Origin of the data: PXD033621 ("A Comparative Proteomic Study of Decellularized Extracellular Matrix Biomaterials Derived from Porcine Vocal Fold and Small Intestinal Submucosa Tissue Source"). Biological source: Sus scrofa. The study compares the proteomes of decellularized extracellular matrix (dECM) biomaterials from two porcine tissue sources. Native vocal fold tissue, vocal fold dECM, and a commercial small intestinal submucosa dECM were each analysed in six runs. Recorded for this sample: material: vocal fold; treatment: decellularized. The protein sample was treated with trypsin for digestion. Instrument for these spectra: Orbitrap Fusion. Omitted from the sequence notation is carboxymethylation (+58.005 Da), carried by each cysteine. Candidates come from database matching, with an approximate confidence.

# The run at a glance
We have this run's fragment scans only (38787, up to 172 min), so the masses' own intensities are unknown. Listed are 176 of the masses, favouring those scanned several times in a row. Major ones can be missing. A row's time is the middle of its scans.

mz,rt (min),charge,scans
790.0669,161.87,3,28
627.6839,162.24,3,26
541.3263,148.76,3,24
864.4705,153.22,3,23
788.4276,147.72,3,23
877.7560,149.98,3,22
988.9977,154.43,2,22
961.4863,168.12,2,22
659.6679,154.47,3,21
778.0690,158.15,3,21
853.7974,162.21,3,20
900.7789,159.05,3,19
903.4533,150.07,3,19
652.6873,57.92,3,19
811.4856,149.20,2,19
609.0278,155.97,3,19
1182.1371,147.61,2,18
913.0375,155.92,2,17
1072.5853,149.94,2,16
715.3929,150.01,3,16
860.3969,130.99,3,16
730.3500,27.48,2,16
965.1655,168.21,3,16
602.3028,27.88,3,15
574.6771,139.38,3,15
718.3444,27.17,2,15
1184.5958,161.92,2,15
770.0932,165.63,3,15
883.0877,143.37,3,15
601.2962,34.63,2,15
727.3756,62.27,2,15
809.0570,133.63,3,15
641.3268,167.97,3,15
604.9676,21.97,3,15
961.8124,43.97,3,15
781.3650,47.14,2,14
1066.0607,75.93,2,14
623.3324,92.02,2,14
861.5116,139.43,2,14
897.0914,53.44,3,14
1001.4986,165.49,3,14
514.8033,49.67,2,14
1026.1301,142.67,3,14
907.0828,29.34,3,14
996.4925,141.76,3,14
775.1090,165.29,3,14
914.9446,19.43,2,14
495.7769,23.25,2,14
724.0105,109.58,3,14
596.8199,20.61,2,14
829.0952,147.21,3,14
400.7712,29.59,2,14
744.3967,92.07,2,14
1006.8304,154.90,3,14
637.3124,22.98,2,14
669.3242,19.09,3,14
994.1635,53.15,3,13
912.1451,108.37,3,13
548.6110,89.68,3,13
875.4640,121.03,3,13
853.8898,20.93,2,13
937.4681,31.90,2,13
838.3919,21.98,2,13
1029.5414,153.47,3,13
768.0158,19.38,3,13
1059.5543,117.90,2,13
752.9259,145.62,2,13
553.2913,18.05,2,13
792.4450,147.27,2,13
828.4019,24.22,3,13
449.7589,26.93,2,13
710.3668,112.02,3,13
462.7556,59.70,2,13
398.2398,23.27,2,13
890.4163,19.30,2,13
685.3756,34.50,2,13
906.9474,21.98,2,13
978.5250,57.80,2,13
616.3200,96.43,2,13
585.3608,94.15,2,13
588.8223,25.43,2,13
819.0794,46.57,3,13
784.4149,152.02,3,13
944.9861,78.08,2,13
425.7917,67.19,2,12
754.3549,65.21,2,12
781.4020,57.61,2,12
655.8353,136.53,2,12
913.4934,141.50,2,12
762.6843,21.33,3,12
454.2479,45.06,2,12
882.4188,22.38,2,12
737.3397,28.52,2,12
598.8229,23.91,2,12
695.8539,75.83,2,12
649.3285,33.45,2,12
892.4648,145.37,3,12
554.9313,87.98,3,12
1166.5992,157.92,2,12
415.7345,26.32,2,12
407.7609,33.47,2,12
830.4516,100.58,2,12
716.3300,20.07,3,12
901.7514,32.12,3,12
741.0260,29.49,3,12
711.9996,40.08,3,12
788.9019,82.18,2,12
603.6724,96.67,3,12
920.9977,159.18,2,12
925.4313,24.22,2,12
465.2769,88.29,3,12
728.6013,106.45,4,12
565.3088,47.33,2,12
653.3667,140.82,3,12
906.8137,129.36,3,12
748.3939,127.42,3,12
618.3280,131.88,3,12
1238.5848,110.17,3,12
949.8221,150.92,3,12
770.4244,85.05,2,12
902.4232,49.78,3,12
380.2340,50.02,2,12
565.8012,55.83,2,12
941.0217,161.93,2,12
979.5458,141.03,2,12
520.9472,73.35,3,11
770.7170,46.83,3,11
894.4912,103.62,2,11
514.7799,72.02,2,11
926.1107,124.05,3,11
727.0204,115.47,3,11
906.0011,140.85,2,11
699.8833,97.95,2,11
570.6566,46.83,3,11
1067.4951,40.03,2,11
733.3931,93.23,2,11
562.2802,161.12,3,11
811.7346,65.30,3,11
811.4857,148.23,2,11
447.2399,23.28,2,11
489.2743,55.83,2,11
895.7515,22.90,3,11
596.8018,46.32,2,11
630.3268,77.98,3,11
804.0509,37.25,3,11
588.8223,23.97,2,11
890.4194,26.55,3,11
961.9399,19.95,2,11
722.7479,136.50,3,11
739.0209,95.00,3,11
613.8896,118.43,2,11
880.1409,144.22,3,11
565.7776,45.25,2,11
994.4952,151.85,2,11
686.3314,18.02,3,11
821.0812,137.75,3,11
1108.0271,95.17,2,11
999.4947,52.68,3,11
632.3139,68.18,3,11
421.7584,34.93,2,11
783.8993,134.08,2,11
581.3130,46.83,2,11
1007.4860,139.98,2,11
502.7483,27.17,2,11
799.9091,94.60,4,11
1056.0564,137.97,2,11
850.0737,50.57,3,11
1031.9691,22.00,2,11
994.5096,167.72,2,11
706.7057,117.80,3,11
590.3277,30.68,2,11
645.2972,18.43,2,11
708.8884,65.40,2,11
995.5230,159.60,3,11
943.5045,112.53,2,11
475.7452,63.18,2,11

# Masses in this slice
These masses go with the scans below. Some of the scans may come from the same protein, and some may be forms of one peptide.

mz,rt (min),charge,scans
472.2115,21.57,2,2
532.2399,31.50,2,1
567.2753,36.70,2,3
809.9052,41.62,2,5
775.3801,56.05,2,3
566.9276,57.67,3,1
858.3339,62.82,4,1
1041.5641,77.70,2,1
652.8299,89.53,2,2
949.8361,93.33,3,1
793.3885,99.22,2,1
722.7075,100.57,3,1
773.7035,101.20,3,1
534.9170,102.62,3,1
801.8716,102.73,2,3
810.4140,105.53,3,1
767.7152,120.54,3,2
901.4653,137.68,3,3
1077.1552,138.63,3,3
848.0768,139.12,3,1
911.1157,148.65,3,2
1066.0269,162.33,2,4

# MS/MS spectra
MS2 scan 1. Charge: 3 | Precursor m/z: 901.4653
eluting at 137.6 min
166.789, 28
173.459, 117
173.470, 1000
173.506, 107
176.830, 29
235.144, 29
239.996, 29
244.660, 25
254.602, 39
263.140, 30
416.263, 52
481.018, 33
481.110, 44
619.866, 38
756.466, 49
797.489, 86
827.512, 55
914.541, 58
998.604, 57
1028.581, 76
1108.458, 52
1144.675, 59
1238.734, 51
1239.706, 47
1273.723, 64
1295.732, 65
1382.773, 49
Peptide candidates:
  VYVNQVCEDVLSGPLNSAVQLAGLR: 90%
Source protein: Armadillo repeat containing 10 (ARMC10, A0A4X1VD05)
Identified fragments:
m/z 1028.581: y10
m/z 1295.732: y13
m/z 914.541: y9
m/z 827.512: y8
m/z 1108.458: b9
m/z 416.263: y4
m/z 1238.734: y12
m/z 1382.773: y14
m/z 756.466: y7
m/z 619.866: y12++
m/z 263.140: b2
m/z 235.144: a2

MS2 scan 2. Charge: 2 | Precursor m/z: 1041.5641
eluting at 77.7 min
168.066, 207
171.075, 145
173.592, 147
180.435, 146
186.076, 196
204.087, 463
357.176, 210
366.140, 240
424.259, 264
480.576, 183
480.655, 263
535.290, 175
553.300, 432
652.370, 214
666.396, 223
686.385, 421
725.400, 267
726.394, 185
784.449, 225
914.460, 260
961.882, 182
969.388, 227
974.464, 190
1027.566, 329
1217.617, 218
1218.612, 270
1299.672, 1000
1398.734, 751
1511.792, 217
Peptide candidates:
  ELGGITIVGSQINNPNQSIK: 90%
Source protein: Armadillo repeat containing 10 (ARMC10, A0A4X1VD05)
Identified fragments:
m/z 1299.672: y12
m/z 1398.734: y13
m/z 553.300: b6-H2O
m/z 686.385: y6
m/z 1027.566: y9
m/z 914.460: y8
m/z 1511.792: y14
m/z 357.176: b4

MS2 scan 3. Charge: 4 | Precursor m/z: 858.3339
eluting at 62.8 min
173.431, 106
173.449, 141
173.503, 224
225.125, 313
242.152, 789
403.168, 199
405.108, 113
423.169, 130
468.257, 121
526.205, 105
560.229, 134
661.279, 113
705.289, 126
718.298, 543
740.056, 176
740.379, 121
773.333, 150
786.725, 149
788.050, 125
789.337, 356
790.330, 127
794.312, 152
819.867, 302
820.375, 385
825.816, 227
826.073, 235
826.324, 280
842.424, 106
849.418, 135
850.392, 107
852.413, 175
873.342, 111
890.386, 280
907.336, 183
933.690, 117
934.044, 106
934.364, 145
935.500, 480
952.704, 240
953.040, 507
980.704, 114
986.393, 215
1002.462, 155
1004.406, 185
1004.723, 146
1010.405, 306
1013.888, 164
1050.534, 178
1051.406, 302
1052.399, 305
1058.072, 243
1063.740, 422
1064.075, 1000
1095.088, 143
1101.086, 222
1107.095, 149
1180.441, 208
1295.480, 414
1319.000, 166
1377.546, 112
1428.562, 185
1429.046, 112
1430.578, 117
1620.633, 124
Peptide candidates:
  IQCATGYEQSEHNVCQDIDECTAGTHSCR: 99%
Source protein: EGF-containing fibulin-like extracellular matrix protein 1 (EFEMP1, A0A4X1WBU1)
Identified fragments:
m/z 1064.075: y27+++ isotope
m/z 242.152: b2
m/z 718.298: y6
m/z 953.040: y24+++ isotope
m/z 1063.740: y27+++
m/z 1295.480: y11
m/z 789.337: y7
m/z 225.125: b2-NH3
m/z 1051.406: y9
m/z 826.324: y14++
m/z 890.386: y8
m/z 952.704: y24+++
m/z 986.393: y25+++
m/z 1180.441: y10
m/z 403.168: b3
m/z 1428.562: y24++
m/z 560.229: y4
m/z 423.169: y3
m/z 933.690: y23+++
m/z 405.108: int CQD
m/z 661.279: y5
m/z 526.205: y9++

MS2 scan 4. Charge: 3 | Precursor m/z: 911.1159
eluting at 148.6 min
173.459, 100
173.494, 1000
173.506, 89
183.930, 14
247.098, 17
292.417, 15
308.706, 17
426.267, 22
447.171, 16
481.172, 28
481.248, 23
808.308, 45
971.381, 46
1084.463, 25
Peptide candidates:
  LALQPAFPEGSLFYLLYGDECAQK: 60%
Source protein: Armadillo repeat containing 10 (ARMC10, A0A4X1VD05), if the peptide is right
Identified fragments:
m/z 971.381: y8
m/z 808.308: y7
m/z 1084.463: y9
m/z 426.267: b4

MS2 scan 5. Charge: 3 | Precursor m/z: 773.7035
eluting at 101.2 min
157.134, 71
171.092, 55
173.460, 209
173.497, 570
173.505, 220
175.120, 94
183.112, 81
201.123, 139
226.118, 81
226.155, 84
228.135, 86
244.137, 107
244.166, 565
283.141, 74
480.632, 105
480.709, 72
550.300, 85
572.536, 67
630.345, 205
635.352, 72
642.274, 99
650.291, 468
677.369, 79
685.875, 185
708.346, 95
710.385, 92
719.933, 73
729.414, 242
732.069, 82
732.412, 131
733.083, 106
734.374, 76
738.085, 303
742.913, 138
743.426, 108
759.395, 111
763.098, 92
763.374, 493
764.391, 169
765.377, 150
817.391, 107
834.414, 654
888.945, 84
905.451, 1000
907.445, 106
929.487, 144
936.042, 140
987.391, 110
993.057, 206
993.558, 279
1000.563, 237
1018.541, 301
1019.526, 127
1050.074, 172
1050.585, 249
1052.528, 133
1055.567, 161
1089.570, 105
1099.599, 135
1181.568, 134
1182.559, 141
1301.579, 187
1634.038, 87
Peptide candidates:
  DKAPGQLECETAIAALNSCLR: 90%
Source protein: Talin 1 (TLN1, A0A8D0MJU2)
Identified fragments:
m/z 905.451: y8
m/z 834.414: y7
m/z 763.374: y6
m/z 650.291: y5
m/z 1018.541: y9
m/z 1301.579: b12
m/z 817.391: y7-NH3
m/z 1089.570: y10
m/z 642.274: b12-H2O++
m/z 175.120: y1
m/z 710.385: b7
m/z 226.118: b2-H2O
m/z 283.141: int PGQ

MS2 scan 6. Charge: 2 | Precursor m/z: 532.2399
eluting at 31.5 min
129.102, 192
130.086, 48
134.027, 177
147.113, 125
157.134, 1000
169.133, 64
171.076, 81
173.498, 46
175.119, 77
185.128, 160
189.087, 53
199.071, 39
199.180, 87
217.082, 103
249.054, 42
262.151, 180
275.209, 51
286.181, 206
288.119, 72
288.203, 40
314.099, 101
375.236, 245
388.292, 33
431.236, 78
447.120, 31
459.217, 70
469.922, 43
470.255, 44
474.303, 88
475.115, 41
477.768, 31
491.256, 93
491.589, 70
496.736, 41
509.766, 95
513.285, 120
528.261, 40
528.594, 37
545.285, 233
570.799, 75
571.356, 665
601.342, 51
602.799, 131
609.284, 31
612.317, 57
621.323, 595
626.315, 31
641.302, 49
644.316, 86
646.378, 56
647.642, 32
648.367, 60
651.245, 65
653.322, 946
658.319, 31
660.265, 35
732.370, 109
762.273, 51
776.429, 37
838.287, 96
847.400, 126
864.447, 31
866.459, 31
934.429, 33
Peptide candidates:
  ESDCPVLSR: 99%
Source protein: Histidine-rich glycoprotein (A0A8D1ISJ5)
Identified fragments:
m/z 571.356: y5
m/z 375.236: y3
m/z 286.181: y5++
m/z 262.151: y2
m/z 847.400: y7
m/z 732.370: y6
m/z 217.082: b2
m/z 314.099: b3-H2O
m/z 474.303: y4
m/z 175.119: y1
m/z 189.087: a2
m/z 475.115: b4-H2O
m/z 199.071: b2-H2O
m/z 934.429: y8

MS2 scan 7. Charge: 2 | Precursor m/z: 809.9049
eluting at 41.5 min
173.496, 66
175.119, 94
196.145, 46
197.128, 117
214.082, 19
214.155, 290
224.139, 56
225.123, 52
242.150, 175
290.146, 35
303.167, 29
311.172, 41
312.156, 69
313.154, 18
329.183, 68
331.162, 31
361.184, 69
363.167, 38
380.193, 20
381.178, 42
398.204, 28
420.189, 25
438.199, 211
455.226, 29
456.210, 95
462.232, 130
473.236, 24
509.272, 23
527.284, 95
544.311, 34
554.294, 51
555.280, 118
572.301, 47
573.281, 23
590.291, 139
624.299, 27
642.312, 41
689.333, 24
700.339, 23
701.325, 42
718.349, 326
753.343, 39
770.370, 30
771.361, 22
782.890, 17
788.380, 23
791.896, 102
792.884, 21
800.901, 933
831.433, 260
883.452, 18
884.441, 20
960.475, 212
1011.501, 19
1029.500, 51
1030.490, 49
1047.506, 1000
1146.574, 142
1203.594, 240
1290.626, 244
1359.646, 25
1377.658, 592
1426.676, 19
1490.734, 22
Peptide candidates:
  QLSSGVSEIQQTADR: 99%
Source protein: Heat shock protein beta-1 (HSPB1, Q5S1U1)
Identified fragments:
m/z 1047.506: y9
m/z 800.901: precursor-H2O++
m/z 1377.658: y13
m/z 718.349: y6
m/z 214.155: a2
m/z 831.433: y7
m/z 1290.626: y12
m/z 1203.594: y11
m/z 960.475: y8
m/z 242.150: b2
m/z 1146.574: y10
m/z 590.291: y5
m/z 462.232: y4
m/z 555.280: b6-NH3
m/z 456.210: b5-NH3
m/z 175.119: y1
m/z 312.156: b3-NH3
m/z 361.184: y3
m/z 329.183: b3
m/z 224.139: b2-H2O
m/z 225.123: b2-NH3
m/z 554.294: b6-H2O
m/z 1029.500: y9-H2O
m/z 1030.490: y9-NH3
m/z 572.301: b6
m/z 701.325: y6-NH3
m/z 311.172: b3-H2O
m/z 642.312: b7-NH3
m/z 290.146: y2
m/z 544.311: a6
m/z 331.162: int SSGV
m/z 770.370: b8-H2O
m/z 455.226: b5-H2O
m/z 398.204: b4-H2O
m/z 1359.646: y13-H2O
m/z 473.236: b5
m/z 689.333: y13++
m/z 700.339: y6-H2O
m/z 788.380: b8
m/z 1490.734: y14
m/z 884.441: b9-NH3
m/z 1011.501: b10-H2O
m/z 1426.676: b14-H2O
m/z 883.452: b9-H2O

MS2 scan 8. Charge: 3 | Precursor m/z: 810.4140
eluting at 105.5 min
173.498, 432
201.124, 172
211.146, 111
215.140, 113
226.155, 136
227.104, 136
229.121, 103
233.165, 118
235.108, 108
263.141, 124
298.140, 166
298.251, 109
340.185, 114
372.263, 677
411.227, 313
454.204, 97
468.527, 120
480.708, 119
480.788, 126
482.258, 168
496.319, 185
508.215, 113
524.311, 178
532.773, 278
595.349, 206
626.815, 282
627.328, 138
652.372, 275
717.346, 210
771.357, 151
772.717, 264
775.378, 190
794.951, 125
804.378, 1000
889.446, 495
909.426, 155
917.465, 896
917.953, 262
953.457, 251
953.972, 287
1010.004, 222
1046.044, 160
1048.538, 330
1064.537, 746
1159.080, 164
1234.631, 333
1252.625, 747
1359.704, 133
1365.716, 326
Peptide candidates:
  IPEALAGPPSDFGLFLSDDDPKK: 99%
Source protein: Talin 1 (TLN1, A0A8D0MJU2)
Identified fragments:
m/z 804.378: y7
m/z 917.465: y8
m/z 1252.625: b13
m/z 1064.537: y9
m/z 372.263: y3
m/z 889.446: y16++
m/z 1234.631: y11
m/z 1048.538: b11
m/z 1365.716: b14
m/z 411.227: b4
m/z 532.773: y9++
m/z 652.372: b7
m/z 917.953: y17++
m/z 1010.004: y19++
m/z 717.346: y6
m/z 595.349: b6
m/z 496.319: a5
m/z 524.311: b5
m/z 201.124: int LS
m/z 298.140: int PEA
m/z 226.155: int PK
m/z 227.104: int PE
m/z 340.185: b3
m/z 211.146: b2

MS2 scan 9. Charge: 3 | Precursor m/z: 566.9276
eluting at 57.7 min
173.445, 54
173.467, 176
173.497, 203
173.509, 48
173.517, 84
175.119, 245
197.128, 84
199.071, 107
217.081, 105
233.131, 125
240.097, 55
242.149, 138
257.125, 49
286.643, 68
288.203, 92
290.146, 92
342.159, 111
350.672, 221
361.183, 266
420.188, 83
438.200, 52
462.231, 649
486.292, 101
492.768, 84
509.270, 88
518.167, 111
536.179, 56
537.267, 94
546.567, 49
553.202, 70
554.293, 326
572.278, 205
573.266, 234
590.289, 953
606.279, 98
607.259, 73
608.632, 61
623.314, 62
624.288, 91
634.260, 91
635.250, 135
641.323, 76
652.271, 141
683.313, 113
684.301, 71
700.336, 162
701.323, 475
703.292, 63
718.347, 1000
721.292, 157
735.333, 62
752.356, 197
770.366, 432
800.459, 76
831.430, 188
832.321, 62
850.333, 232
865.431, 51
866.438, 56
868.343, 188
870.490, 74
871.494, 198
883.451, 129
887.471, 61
Relative to scan 7, the neutral mass is about 79.97 Da heavier. Recurring here: that scan's b2, y1, y2, y3, y4, y5, y6 and y7. Moved by the same mass: scan 7's b5 to 553.202, b6 to 652.271, b8 to 868.343.
Peptide candidates:
  QLS[+79.9663]SGVSEIQQTADR: 60%
  QLSS[+79.9663]GVSEIQQTADR: 35%
The peaks do not settle the modification site.
Source protein: Heat shock protein beta-1 (HSPB1, Q5S1U1)
Identified fragments (top candidate):
m/z 718.347: y6
m/z 590.289: y5
m/z 462.231: y4
m/z 701.323: y6-NH3
m/z 770.366: b8-H3PO4
m/z 554.293: b6-H3PO4
m/z 361.183: y3
m/z 175.119: y1
m/z 573.266: y5-NH3
m/z 850.333: b8-H2O
m/z 350.672: y6-H2O++
m/z 572.278: y5-H2O
m/z 831.430: y7
m/z 868.343: b8
m/z 700.336: y6-H2O
m/z 721.292: b7-H2O
m/z 652.271: b6
m/z 242.149: b2
m/z 635.250: b6-NH3
m/z 883.451: b9-H3PO4
m/z 199.071: int SE-H2O
m/z 217.081: int SE
m/z 290.146: y2
m/z 634.260: b6-H2O
m/z 641.323: b7-H3PO4
m/z 553.202: b5
m/z 286.643: y5-H2O++
m/z 536.179: b5-NH3
m/z 257.125: int QQ

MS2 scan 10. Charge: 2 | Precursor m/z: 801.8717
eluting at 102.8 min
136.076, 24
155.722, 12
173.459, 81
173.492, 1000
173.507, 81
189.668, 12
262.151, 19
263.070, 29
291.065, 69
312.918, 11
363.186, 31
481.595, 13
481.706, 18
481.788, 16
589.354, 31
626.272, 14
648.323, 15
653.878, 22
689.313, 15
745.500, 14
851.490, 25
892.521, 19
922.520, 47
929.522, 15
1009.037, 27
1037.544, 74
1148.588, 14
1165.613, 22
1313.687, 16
Peptide candidates:
  CEFQDAYVLLSEK: 99%
Source protein: 60 kDa heat shock protein, mitochondrial (F1SMZ7)
Identified fragments:
m/z 1037.544: y9
m/z 291.065: b2
m/z 922.520: y8
m/z 589.354: y5
m/z 363.186: y3
m/z 263.070: a2
m/z 851.490: y7
m/z 136.076: imm Y
m/z 1165.613: y10
m/z 648.323: y11-NH3++
m/z 1148.588: y10-NH3

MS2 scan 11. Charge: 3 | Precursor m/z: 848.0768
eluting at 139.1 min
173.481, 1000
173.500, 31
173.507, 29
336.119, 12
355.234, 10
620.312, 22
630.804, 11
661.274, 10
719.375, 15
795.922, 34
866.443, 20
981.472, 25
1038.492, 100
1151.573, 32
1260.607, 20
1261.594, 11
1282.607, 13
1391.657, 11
Peptide candidates:
  ILQSSPEVGYDAMLGDFVNMVEK: 90%
Source protein: 60 kDa heat shock protein, mitochondrial (F1SMZ7)
Identified fragments:
m/z 1038.492: y9
m/z 1151.573: y10
m/z 981.472: y8
m/z 620.312: y5
m/z 1260.607: b12
m/z 866.443: y7
m/z 719.375: y6
m/z 1282.607: y11
m/z 1391.657: b13
m/z 355.234: b3

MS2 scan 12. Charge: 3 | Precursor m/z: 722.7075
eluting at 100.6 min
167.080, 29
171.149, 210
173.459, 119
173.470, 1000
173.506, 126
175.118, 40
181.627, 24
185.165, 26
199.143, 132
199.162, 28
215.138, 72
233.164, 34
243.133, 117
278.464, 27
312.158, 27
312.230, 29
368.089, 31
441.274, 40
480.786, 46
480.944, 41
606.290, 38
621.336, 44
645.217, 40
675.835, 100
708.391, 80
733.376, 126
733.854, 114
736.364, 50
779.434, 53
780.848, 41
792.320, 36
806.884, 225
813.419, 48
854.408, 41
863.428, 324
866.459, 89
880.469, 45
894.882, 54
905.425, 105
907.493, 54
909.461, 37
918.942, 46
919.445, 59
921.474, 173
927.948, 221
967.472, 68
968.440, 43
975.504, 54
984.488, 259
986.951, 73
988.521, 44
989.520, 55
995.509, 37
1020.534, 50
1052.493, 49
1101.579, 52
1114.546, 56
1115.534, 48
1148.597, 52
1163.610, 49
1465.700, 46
Peptide candidates:
  VVIELFDSDQVGKDEFLGR: 99%
Source protein: Myoferlin (MYOF, A0A8D1DCJ4)
Identified fragments:
m/z 863.428: y15++
m/z 984.488: y17++
m/z 806.884: y14++
m/z 927.948: y16++
m/z 171.149: a2
m/z 921.474: y8
m/z 199.143: b2
m/z 675.835: y12++
m/z 919.445: y16-NH3++
m/z 1148.597: y10
m/z 736.364: y6
m/z 1020.534: y9
m/z 918.942: y16-H2O++
m/z 1465.700: y13
m/z 621.336: y5
m/z 854.408: y15-H2O++
m/z 441.274: b4
m/z 175.118: y1
m/z 312.230: b3

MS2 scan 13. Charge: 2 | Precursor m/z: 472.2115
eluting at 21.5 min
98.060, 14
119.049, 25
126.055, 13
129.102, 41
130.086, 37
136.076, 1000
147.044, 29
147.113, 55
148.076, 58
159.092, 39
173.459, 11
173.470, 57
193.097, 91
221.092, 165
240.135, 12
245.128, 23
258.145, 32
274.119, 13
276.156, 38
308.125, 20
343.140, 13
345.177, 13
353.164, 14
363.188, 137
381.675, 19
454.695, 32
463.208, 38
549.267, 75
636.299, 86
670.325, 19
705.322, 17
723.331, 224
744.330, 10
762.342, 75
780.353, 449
Peptide candidates:
  YGSSWSEK: 99%
Source protein: Zymogen granule protein 16B (ZG16B, A0A4X1VVM5)
Identified fragments:
m/z 136.076: imm Y
m/z 780.353: y7
m/z 723.331: y6
m/z 221.092: b2
m/z 363.188: y3
m/z 193.097: a2
m/z 636.299: y5
m/z 549.267: y4
m/z 762.342: y7-H2O
m/z 147.113: y1
m/z 129.102: y1-H2O
m/z 159.092: imm W
m/z 463.208: precursor-H2O++
m/z 276.156: y2
m/z 130.086: y1-NH3
m/z 258.145: y2-H2O
m/z 308.125: b3
m/z 381.675: y7-H2O++
m/z 705.322: y6-H2O
m/z 353.164: y6-H2O++
m/z 274.119: int SW
m/z 345.177: y3-H2O

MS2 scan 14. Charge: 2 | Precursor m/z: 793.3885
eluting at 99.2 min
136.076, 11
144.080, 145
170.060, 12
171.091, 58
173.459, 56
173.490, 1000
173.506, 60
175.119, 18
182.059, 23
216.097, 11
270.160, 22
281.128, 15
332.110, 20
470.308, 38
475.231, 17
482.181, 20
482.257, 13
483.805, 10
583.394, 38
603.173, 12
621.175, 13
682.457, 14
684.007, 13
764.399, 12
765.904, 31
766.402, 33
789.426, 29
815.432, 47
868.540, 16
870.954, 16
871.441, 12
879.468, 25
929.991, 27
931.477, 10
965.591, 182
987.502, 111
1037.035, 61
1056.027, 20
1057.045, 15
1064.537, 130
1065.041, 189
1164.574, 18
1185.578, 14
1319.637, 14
Peptide candidates:
  TDDCQPWVLPVVR: 90%
Source protein: Aspartate aminotransferase, cytoplasmic (GOT1, P00503)
Identified fragments:
m/z 965.591: y8
m/z 583.394: y5
m/z 470.308: y4
m/z 332.110: b3
m/z 175.119: y1
m/z 868.540: y7
m/z 682.457: y6
m/z 621.175: b5
m/z 603.173: b5-H2O

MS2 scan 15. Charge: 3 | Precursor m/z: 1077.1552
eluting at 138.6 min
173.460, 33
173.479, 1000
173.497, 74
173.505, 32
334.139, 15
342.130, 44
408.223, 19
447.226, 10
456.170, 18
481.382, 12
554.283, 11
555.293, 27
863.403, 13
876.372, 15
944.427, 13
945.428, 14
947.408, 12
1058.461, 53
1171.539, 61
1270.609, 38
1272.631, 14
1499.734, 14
Peptide candidates:
  ADFINDAEASDLENPEDIVINCEVFNFK: 90%
Source protein: Histidine-rich glycoprotein (A0A8D1ISJ5)
Identified fragments:
m/z 1171.539: y9
m/z 1058.461: y8
m/z 1270.609: y10
m/z 555.293: y4
m/z 408.223: y3
m/z 876.372: b8
m/z 334.139: b3
m/z 945.428: y7 isotope
m/z 944.427: y7
m/z 947.408: b9
m/z 447.226: b4

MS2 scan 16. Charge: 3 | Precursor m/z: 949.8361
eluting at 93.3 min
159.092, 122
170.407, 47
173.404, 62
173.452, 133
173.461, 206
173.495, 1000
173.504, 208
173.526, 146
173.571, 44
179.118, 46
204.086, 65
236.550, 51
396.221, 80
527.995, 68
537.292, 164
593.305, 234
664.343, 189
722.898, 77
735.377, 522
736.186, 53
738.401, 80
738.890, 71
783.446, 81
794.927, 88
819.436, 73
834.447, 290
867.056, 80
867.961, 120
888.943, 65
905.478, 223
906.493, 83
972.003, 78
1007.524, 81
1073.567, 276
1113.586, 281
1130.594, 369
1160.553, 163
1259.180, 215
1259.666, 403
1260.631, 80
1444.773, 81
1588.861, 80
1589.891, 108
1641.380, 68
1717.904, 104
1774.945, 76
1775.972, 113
Peptide candidates:
  SGWPGYVRPLPPPAIEGPAAVAAPAYSR: 90%
Source protein: Heat shock protein beta-1 (HSPB1, Q5S1U1)
Identified fragments:
m/z 735.377: y7
m/z 1130.594: y12
m/z 834.447: y8
m/z 1113.586: b10
m/z 1073.567: y11
m/z 593.305: y5
m/z 905.478: y9
m/z 1259.180: y25++
m/z 664.343: y6
m/z 537.292: y11++
m/z 159.092: imm W
m/z 867.961: y18++
m/z 1717.904: b16
m/z 794.927: b15++
m/z 1007.524: b20++
m/z 1588.861: b15
m/z 738.401: b14++
m/z 972.003: b19++
m/z 1774.945: b17
m/z 819.436: y17++

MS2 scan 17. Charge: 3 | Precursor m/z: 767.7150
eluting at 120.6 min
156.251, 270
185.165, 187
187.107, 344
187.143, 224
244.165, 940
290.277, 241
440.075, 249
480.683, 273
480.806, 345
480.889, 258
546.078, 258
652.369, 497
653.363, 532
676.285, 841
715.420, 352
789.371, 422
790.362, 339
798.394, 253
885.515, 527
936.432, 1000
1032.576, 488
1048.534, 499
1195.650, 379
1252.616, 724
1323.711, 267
Relative to scan 8, this peptide measures about 128.10 Da lighter. Shared peaks include that scan's b7, b11 and b13. Shifted by that mass: that scan's y3 to 244.165 (y2 here), y7 to 676.285 (y6 here), y8 to 789.371 (y7 here), y9 to 936.432 (y8 here).
Peptide candidates:
  IPEALAGPPSDFGLFLSDDDPK: 90%
Source protein: Talin 1 (TLN1, A0A8D0MJU2)
Identified fragments:
m/z 936.432: y8
m/z 244.165: y2
m/z 676.285: y6
m/z 1252.616: b13
m/z 1048.534: b11
m/z 652.369: b7
m/z 789.371: y7

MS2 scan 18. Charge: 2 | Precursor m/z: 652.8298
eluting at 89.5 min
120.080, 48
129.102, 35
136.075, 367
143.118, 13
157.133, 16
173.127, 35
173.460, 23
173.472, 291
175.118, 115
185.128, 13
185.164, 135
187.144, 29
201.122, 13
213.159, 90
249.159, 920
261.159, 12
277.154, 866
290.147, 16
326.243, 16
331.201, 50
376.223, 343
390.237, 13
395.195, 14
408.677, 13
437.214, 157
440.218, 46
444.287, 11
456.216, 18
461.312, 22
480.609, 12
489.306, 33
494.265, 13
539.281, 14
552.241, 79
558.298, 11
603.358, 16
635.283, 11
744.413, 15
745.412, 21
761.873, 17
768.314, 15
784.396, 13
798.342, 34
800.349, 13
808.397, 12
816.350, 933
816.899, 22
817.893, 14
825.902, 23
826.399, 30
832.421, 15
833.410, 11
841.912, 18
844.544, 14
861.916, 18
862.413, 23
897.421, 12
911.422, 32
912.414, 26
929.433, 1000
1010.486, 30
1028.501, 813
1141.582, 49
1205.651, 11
Peptide candidates:
  YLVLYTDFDR: 99%
Source protein: Zymogen granule protein 16B (ZG16B, A0A4X1VVM5)
Identified fragments:
m/z 929.433: y7
m/z 816.350: y6
m/z 249.159: a2
m/z 277.154: b2
m/z 1028.501: y8
m/z 136.075: imm Y
m/z 376.223: b3
m/z 437.214: y3
m/z 185.164: int LV-CO
m/z 175.118: y1
m/z 213.159: int LV
m/z 552.241: y4
m/z 1141.582: y9
m/z 120.080: imm F
m/z 798.342: y6-H2O
m/z 489.306: b4
m/z 911.422: y7-H2O
m/z 1010.486: y8-H2O
m/z 912.414: y7-NH3
m/z 461.312: a4
m/z 456.216: y7-H2O++
m/z 290.147: y2
m/z 326.243: int LVL
m/z 408.677: y6++
m/z 635.283: y5-H2O

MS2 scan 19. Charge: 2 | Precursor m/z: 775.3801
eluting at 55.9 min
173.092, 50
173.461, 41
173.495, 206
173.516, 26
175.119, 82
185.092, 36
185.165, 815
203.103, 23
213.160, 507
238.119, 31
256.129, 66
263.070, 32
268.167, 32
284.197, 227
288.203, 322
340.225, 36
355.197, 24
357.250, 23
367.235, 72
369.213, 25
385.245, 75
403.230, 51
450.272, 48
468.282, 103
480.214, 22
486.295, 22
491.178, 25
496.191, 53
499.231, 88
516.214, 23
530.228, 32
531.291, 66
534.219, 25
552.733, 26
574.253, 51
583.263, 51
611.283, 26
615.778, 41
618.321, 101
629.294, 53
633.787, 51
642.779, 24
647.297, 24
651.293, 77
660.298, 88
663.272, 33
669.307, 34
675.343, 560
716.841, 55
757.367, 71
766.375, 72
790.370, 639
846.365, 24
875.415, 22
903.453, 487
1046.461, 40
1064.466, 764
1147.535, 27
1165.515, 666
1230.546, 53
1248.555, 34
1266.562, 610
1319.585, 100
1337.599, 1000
Peptide candidates:
  VIATTCLDGSQDLR: 99%
Source protein: Histidine-rich glycoprotein (A0A8D1ISJ5)
Identified fragments:
m/z 1337.599: y12
m/z 185.165: a2
m/z 1064.466: y9
m/z 1165.515: y10
m/z 790.370: y7
m/z 1266.562: y11
m/z 675.343: y6
m/z 213.160: b2
m/z 903.453: y8
m/z 288.203: y2
m/z 284.197: b3
m/z 468.282: b5-H2O
m/z 618.321: y5
m/z 1319.585: y12-H2O
m/z 660.298: y12-H2O++
m/z 175.119: y1
m/z 385.245: b4
m/z 766.375: precursor-H2O++
m/z 367.235: b4-H2O
m/z 531.291: y4
m/z 716.841: y13-H2O++
m/z 629.294: b6-H2O
m/z 633.787: y11++
m/z 574.253: y10-H2O++
m/z 403.230: y3
m/z 583.263: y10++
m/z 173.092: int AT
m/z 1046.461: y9-H2O
m/z 185.092: int TT-H2O
m/z 1248.555: y11-H2O
m/z 669.307: y12++
m/z 263.070: int TC
m/z 1147.535: b11
m/z 491.178: int TCLD
m/z 203.103: int TT
m/z 357.250: a4
m/z 875.415: b8
m/z 486.295: b5

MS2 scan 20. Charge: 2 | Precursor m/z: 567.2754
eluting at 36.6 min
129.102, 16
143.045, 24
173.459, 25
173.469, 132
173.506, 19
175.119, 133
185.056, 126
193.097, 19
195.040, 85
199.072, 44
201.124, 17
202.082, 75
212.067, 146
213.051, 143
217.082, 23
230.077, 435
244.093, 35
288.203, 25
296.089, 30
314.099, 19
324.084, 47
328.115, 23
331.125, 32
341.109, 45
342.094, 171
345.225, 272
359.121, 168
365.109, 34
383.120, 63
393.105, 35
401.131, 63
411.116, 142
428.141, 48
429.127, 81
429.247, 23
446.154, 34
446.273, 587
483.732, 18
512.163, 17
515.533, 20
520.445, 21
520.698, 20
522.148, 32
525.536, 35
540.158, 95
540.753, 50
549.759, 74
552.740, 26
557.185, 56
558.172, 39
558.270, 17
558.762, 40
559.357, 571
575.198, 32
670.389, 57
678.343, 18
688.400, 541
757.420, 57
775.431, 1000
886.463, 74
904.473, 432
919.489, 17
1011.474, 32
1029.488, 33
Peptide candidates:
  DNESEITGIR: 99%
Source protein: Zymogen granule protein 16B (ZG16B, A0A4X1VVM5)
Identified fragments:
m/z 775.431: y7
m/z 446.273: y4
m/z 559.357: y5
m/z 688.400: y6
m/z 230.077: b2
m/z 904.473: y8
m/z 345.225: y3
m/z 342.094: b3-NH3
m/z 359.121: b3
m/z 212.067: b2-H2O
m/z 213.051: b2-NH3
m/z 175.119: y1
m/z 429.127: b4-NH3
m/z 202.082: a2
m/z 886.463: y8-H2O
m/z 670.389: y6-H2O
m/z 757.420: y7-H2O
m/z 557.185: b5-H2O
m/z 428.141: b4-H2O
m/z 341.109: b3-H2O
m/z 199.072: int ES-H2O
m/z 558.762: precursor-NH3++
m/z 558.172: b5-NH3
m/z 244.093: int NE
m/z 446.154: b4
m/z 331.125: a3
m/z 575.198: b5
m/z 288.203: y2
m/z 429.247: y4-NH3
m/z 217.082: int ES
m/z 558.270: precursor-H2O++

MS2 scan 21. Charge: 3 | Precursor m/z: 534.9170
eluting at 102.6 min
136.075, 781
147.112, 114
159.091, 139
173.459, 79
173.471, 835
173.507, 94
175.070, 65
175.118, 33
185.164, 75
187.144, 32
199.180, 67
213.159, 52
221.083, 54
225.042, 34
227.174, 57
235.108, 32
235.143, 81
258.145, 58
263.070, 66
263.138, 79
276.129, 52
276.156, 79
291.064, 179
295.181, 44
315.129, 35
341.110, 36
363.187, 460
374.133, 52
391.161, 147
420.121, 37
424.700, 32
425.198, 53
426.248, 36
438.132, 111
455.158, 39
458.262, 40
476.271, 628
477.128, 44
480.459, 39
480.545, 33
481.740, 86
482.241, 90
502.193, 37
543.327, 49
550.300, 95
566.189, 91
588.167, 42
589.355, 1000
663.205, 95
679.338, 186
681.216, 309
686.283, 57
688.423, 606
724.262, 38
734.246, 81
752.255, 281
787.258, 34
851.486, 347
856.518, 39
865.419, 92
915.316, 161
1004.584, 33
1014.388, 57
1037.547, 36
The same neutral mass as scan 10, in a different charge state and at about the same time. Recurring here: that scan's b2, y3, y5, y7 and y9.
Peptide candidates:
  CEFQDAYVLLSEK: 99%
Source protein: 60 kDa heat shock protein, mitochondrial (F1SMZ7)
Identified fragments:
m/z 589.355: y5
m/z 136.075: imm Y
m/z 476.271: y4
m/z 688.423: y6
m/z 363.187: y3
m/z 851.486: y7
m/z 681.216: b5
m/z 752.255: b6
m/z 291.064: b2
m/z 915.316: b7
m/z 391.161: int FQD
m/z 147.112: y1
m/z 438.132: b3
m/z 663.205: b5-H2O
m/z 566.189: b4
m/z 235.143: int YV-CO
m/z 734.246: b6-H2O
m/z 263.138: int YV
m/z 276.156: y2
m/z 185.164: int VL-CO
m/z 199.180: int LL-CO
m/z 263.070: a2
m/z 258.145: y2-H2O
m/z 227.174: int LL
m/z 1014.388: b8
m/z 213.159: int VL
m/z 295.181: y5++
m/z 458.262: y4-H2O
m/z 724.262: a6
m/z 420.121: b3-H2O
m/z 1037.547: y9
m/z 426.248: y7++
m/z 315.129: int QDA
m/z 235.108: int AY

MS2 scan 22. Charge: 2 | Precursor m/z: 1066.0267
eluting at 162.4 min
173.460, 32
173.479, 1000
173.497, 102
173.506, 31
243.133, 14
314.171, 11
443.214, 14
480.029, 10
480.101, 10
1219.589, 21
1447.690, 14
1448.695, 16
Peptide candidates:
  IEAELQDICNDVLELLDK: 90%
Source protein: 14-3-3 protein beta/alpha (A0A480LG53)
Identified fragments:
m/z 1219.589: y10
m/z 1448.695: y12 isotope
m/z 1447.690: y12
m/z 443.214: b4
m/z 243.133: b2
m/z 314.171: b3

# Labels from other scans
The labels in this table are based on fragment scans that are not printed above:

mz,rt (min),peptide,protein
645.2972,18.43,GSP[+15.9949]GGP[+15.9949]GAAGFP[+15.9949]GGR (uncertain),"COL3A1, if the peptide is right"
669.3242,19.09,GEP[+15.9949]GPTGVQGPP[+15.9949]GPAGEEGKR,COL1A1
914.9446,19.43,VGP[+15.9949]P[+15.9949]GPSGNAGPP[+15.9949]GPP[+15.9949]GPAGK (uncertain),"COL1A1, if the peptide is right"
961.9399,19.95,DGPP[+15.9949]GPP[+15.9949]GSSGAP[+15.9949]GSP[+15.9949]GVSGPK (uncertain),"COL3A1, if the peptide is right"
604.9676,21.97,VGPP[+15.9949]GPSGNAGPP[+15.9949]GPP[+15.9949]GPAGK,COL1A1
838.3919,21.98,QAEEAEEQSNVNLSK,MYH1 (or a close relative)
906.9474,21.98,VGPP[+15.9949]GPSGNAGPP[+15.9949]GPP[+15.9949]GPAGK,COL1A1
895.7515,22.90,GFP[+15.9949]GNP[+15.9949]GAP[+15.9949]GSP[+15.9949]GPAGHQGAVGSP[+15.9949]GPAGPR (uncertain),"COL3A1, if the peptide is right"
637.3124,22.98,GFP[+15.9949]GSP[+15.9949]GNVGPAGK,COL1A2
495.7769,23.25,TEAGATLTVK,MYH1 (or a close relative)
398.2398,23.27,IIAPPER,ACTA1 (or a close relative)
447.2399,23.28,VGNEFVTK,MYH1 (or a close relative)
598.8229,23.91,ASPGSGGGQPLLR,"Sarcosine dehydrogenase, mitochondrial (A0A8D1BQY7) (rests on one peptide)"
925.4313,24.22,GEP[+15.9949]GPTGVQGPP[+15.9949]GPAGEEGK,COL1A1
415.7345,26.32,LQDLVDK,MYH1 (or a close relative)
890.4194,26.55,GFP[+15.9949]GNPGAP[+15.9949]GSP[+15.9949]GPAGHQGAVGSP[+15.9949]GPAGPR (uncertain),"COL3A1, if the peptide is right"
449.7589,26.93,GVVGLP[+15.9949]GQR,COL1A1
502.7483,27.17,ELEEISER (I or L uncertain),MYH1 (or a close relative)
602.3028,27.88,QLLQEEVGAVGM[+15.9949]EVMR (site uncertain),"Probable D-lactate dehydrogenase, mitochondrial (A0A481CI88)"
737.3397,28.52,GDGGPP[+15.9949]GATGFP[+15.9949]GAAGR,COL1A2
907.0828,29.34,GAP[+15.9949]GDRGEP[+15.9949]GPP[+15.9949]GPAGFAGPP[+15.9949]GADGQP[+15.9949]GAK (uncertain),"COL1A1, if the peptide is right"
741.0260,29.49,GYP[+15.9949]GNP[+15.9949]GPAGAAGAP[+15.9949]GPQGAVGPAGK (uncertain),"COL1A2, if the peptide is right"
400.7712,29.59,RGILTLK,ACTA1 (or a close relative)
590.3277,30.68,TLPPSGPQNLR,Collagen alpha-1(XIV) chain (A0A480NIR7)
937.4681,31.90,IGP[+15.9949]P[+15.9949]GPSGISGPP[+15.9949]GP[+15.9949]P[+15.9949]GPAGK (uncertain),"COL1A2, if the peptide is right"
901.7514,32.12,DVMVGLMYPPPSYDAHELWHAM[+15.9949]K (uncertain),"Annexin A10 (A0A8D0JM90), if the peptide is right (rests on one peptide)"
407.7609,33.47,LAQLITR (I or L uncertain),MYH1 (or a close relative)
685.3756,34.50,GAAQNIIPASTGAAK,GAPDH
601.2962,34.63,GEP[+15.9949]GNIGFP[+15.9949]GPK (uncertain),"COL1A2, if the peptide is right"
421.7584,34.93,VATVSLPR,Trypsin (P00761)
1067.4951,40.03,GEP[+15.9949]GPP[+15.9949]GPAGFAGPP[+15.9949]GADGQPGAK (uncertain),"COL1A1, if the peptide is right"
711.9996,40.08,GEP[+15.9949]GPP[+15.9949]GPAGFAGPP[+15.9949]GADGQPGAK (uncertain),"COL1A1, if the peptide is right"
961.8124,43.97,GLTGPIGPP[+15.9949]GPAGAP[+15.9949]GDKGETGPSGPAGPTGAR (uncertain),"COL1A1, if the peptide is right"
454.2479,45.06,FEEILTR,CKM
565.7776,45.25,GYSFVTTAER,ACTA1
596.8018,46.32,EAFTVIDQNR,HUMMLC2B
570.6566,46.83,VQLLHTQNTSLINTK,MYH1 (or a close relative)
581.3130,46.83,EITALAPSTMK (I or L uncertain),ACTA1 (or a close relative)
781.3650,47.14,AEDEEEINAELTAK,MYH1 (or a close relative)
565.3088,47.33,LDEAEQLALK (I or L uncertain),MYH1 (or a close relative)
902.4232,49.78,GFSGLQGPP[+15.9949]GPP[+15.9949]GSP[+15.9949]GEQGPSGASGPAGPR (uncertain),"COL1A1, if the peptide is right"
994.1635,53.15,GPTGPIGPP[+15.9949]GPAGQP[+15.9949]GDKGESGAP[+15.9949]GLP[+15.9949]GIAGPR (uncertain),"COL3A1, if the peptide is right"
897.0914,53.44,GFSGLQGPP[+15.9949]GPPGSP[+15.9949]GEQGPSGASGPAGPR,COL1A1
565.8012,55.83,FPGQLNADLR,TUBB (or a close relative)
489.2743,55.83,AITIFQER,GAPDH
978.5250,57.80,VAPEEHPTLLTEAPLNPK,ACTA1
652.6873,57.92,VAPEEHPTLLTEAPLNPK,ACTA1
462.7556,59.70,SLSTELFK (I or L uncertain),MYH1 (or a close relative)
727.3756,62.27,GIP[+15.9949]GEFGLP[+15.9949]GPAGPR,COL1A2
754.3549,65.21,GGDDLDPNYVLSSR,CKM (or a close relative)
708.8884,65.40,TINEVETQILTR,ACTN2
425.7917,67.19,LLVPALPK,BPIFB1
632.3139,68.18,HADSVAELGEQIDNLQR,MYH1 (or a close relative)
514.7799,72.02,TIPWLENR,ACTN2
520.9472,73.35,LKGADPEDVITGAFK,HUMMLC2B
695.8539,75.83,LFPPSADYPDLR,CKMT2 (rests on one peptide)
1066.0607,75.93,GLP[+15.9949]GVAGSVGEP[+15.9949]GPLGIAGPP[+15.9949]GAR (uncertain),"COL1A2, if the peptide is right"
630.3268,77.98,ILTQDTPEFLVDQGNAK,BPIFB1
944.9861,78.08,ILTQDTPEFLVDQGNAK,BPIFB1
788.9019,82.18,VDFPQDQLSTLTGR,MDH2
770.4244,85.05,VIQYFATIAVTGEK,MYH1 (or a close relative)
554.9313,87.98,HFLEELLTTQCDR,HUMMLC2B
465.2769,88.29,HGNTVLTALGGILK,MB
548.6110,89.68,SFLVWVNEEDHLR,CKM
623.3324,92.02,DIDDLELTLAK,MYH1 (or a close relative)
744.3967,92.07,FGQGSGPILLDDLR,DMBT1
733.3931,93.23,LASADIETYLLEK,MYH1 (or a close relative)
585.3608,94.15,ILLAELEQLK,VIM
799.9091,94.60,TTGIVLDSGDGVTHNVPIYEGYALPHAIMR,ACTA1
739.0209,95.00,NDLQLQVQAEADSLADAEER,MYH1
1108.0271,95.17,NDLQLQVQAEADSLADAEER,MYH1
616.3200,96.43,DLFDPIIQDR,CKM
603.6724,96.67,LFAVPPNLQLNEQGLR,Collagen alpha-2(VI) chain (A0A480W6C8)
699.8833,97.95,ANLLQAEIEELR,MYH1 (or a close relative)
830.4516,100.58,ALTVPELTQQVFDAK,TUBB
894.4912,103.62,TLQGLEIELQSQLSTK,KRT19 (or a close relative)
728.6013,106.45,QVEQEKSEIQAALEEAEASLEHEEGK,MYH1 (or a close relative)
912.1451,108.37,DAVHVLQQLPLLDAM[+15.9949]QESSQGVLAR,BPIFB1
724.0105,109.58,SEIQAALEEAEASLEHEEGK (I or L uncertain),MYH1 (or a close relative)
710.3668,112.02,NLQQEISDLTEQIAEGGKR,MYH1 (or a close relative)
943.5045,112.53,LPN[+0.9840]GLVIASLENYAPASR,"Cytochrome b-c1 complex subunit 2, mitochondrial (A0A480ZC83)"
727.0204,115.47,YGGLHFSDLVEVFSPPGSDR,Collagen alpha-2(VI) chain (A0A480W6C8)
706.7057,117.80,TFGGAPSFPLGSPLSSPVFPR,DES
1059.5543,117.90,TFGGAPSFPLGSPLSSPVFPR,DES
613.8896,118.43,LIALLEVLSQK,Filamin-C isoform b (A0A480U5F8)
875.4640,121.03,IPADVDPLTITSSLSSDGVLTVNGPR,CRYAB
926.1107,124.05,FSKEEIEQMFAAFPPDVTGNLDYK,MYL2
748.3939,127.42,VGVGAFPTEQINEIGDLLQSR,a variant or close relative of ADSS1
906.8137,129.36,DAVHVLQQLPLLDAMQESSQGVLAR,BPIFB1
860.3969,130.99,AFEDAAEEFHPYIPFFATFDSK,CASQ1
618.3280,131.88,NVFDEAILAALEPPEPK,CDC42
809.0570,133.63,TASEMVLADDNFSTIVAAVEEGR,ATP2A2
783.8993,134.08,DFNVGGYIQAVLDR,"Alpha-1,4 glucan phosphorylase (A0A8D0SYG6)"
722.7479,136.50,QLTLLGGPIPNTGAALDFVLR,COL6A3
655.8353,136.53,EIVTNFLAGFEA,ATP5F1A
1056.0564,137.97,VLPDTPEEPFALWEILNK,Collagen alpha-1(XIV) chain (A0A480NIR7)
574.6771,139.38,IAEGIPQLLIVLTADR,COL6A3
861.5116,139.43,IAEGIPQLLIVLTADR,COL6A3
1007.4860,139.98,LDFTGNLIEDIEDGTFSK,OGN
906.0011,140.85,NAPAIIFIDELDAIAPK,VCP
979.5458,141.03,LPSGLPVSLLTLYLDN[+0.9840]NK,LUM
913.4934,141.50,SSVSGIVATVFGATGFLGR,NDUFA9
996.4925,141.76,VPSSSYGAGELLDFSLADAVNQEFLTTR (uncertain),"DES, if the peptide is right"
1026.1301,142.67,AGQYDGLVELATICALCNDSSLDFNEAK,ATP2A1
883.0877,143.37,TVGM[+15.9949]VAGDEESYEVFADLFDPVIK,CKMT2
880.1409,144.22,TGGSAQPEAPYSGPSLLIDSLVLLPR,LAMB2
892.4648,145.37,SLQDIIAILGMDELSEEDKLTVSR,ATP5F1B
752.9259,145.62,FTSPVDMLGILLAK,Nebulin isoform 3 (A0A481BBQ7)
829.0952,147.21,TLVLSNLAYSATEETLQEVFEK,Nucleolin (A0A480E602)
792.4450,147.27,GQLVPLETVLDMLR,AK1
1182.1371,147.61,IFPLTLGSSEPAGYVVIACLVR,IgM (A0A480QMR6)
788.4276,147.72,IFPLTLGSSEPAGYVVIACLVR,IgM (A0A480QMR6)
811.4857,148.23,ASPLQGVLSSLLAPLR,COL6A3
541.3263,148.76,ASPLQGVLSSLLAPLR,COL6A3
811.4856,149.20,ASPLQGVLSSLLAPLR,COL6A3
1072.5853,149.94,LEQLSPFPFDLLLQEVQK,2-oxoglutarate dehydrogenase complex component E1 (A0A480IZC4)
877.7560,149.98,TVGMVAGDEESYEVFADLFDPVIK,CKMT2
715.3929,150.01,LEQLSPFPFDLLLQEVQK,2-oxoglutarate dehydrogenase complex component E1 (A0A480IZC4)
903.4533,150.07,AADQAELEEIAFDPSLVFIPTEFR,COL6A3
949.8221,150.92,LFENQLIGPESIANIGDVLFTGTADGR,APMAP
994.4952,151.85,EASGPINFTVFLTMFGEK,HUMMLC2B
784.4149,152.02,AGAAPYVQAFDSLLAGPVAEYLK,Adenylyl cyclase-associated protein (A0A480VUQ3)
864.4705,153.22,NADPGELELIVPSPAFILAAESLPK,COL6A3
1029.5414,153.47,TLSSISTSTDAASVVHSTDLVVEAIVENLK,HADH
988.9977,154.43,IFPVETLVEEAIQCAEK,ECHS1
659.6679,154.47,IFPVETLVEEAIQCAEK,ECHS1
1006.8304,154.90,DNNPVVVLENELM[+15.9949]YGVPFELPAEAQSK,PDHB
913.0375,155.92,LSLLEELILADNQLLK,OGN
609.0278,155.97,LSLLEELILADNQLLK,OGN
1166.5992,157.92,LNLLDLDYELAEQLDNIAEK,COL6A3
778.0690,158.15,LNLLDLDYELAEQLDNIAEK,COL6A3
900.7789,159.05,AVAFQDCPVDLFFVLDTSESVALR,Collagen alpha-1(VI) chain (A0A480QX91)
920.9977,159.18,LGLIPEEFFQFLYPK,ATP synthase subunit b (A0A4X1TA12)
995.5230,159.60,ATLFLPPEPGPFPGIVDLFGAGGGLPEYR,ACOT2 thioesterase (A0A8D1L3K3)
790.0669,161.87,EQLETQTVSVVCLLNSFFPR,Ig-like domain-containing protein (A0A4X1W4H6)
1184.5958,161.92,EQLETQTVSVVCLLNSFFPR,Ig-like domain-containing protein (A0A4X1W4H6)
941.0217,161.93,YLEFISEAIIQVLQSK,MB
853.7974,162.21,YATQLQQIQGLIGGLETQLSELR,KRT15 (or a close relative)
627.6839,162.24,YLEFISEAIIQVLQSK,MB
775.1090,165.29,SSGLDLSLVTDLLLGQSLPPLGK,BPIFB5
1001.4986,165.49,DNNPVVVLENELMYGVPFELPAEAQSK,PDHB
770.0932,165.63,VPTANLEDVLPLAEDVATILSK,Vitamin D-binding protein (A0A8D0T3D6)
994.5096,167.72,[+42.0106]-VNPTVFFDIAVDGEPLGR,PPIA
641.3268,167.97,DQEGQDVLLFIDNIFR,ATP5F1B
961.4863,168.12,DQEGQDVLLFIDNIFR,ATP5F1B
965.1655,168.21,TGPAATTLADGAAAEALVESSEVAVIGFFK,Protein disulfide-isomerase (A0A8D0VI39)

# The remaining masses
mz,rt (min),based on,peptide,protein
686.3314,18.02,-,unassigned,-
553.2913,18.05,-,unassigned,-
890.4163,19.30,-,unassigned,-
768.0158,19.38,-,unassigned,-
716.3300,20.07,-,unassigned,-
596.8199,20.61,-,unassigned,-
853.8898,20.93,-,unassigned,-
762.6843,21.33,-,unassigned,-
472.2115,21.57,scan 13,YGSSWSEK,ZG16B
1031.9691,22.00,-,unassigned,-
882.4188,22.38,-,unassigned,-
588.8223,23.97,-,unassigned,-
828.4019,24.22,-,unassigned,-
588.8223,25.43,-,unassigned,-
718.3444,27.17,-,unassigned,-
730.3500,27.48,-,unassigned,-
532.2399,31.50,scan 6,ESDCPVLSR,Histidine-rich glycoprotein (A0A8D1ISJ5)
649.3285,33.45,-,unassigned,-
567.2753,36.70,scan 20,DNESEITGIR,ZG16B
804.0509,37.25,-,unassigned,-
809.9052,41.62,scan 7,QLSSGVSEIQQTADR,HSPB1
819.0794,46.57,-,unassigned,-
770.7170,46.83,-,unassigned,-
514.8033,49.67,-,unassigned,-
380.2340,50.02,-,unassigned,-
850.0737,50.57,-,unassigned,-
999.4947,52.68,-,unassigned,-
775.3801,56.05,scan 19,VIATTCLDGSQDLR,Histidine-rich glycoprotein (A0A8D1ISJ5)
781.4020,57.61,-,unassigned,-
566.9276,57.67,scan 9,QLS[+79.9663]SGVSEIQQTADR (site uncertain),HSPB1
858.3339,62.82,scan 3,IQCATGYEQSEHNVCQDIDECTAGTHSCR,EFEMP1
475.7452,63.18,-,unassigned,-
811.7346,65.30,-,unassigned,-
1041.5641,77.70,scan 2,ELGGITIVGSQINNPNQSIK,ARMC10
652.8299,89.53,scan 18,YLVLYTDFDR,ZG16B
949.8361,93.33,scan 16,SGWPGYVRPLPPPAIEGPAAVAAPAYSR,HSPB1
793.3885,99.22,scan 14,TDDCQPWVLPVVR,GOT1
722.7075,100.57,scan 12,VVIELFDSDQVGKDEFLGR,MYOF
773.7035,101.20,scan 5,DKAPGQLECETAIAALNSCLR,TLN1
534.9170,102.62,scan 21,CEFQDAYVLLSEK,"60 kDa heat shock protein, mitochondrial (F1SMZ7)"
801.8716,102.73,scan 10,CEFQDAYVLLSEK,"60 kDa heat shock protein, mitochondrial (F1SMZ7)"
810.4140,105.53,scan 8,IPEALAGPPSDFGLFLSDDDPKK,TLN1
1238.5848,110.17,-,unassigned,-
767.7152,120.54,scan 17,IPEALAGPPSDFGLFLSDDDPK,TLN1
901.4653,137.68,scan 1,VYVNQVCEDVLSGPLNSAVQLAGLR,ARMC10
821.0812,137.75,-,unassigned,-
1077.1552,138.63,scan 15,ADFINDAEASDLENPEDIVINCEVFNFK,Histidine-rich glycoprotein (A0A8D1ISJ5)
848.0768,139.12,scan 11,ILQSSPEVGYDAMLGDFVNMVEK,"60 kDa heat shock protein, mitochondrial (F1SMZ7)"
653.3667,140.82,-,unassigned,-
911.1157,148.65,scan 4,LALQPAFPEGSLFYLLYGDECAQK (uncertain),"ARMC10, if the peptide is right"
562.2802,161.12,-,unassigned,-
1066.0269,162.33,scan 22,IEAELQDICNDVLELLDK,14-3-3 protein beta/alpha (A0A480LG53)

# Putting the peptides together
- Scans 1 and 2: 2 peptides of Armadillo repeat containing 10 (ARMC10, A0A4X1VD05). These scans cover residues 101-120 and 142-166 of its 375 residues. Scan 4 may belong here too.
- Scans 5, 8 and 17: 3 peptides of Talin 1 (TLN1, A0A8D0MJU2). These scans cover residues 36-58 and 1720-1740 of its 2608 residues.
- Scans 6, 15 and 19: 3 peptides of Histidine-rich glycoprotein (A0A8D1ISJ5). These scans cover residues 78-86, 110-123 and 220-247 of its 561 residues.
- Scans 7, 9 and 16: 2 peptides of Heat shock protein beta-1 (HSPB1, Q5S1U1). These scans cover residues 50-77 and 82-96 of its 207 residues.
- Scans 10, 11 and 21: 2 peptides of 60 kDa heat shock protein, mitochondrial (F1SMZ7). These scans cover residues 237-249 and 494-516 of its 573 residues.
- Scans 13, 18 and 20: 3 peptides of Zymogen granule protein 16B (ZG16B, A0A4X1VVM5). These scans cover residues 34-43, 59-66 and 98-107 of its 169 residues.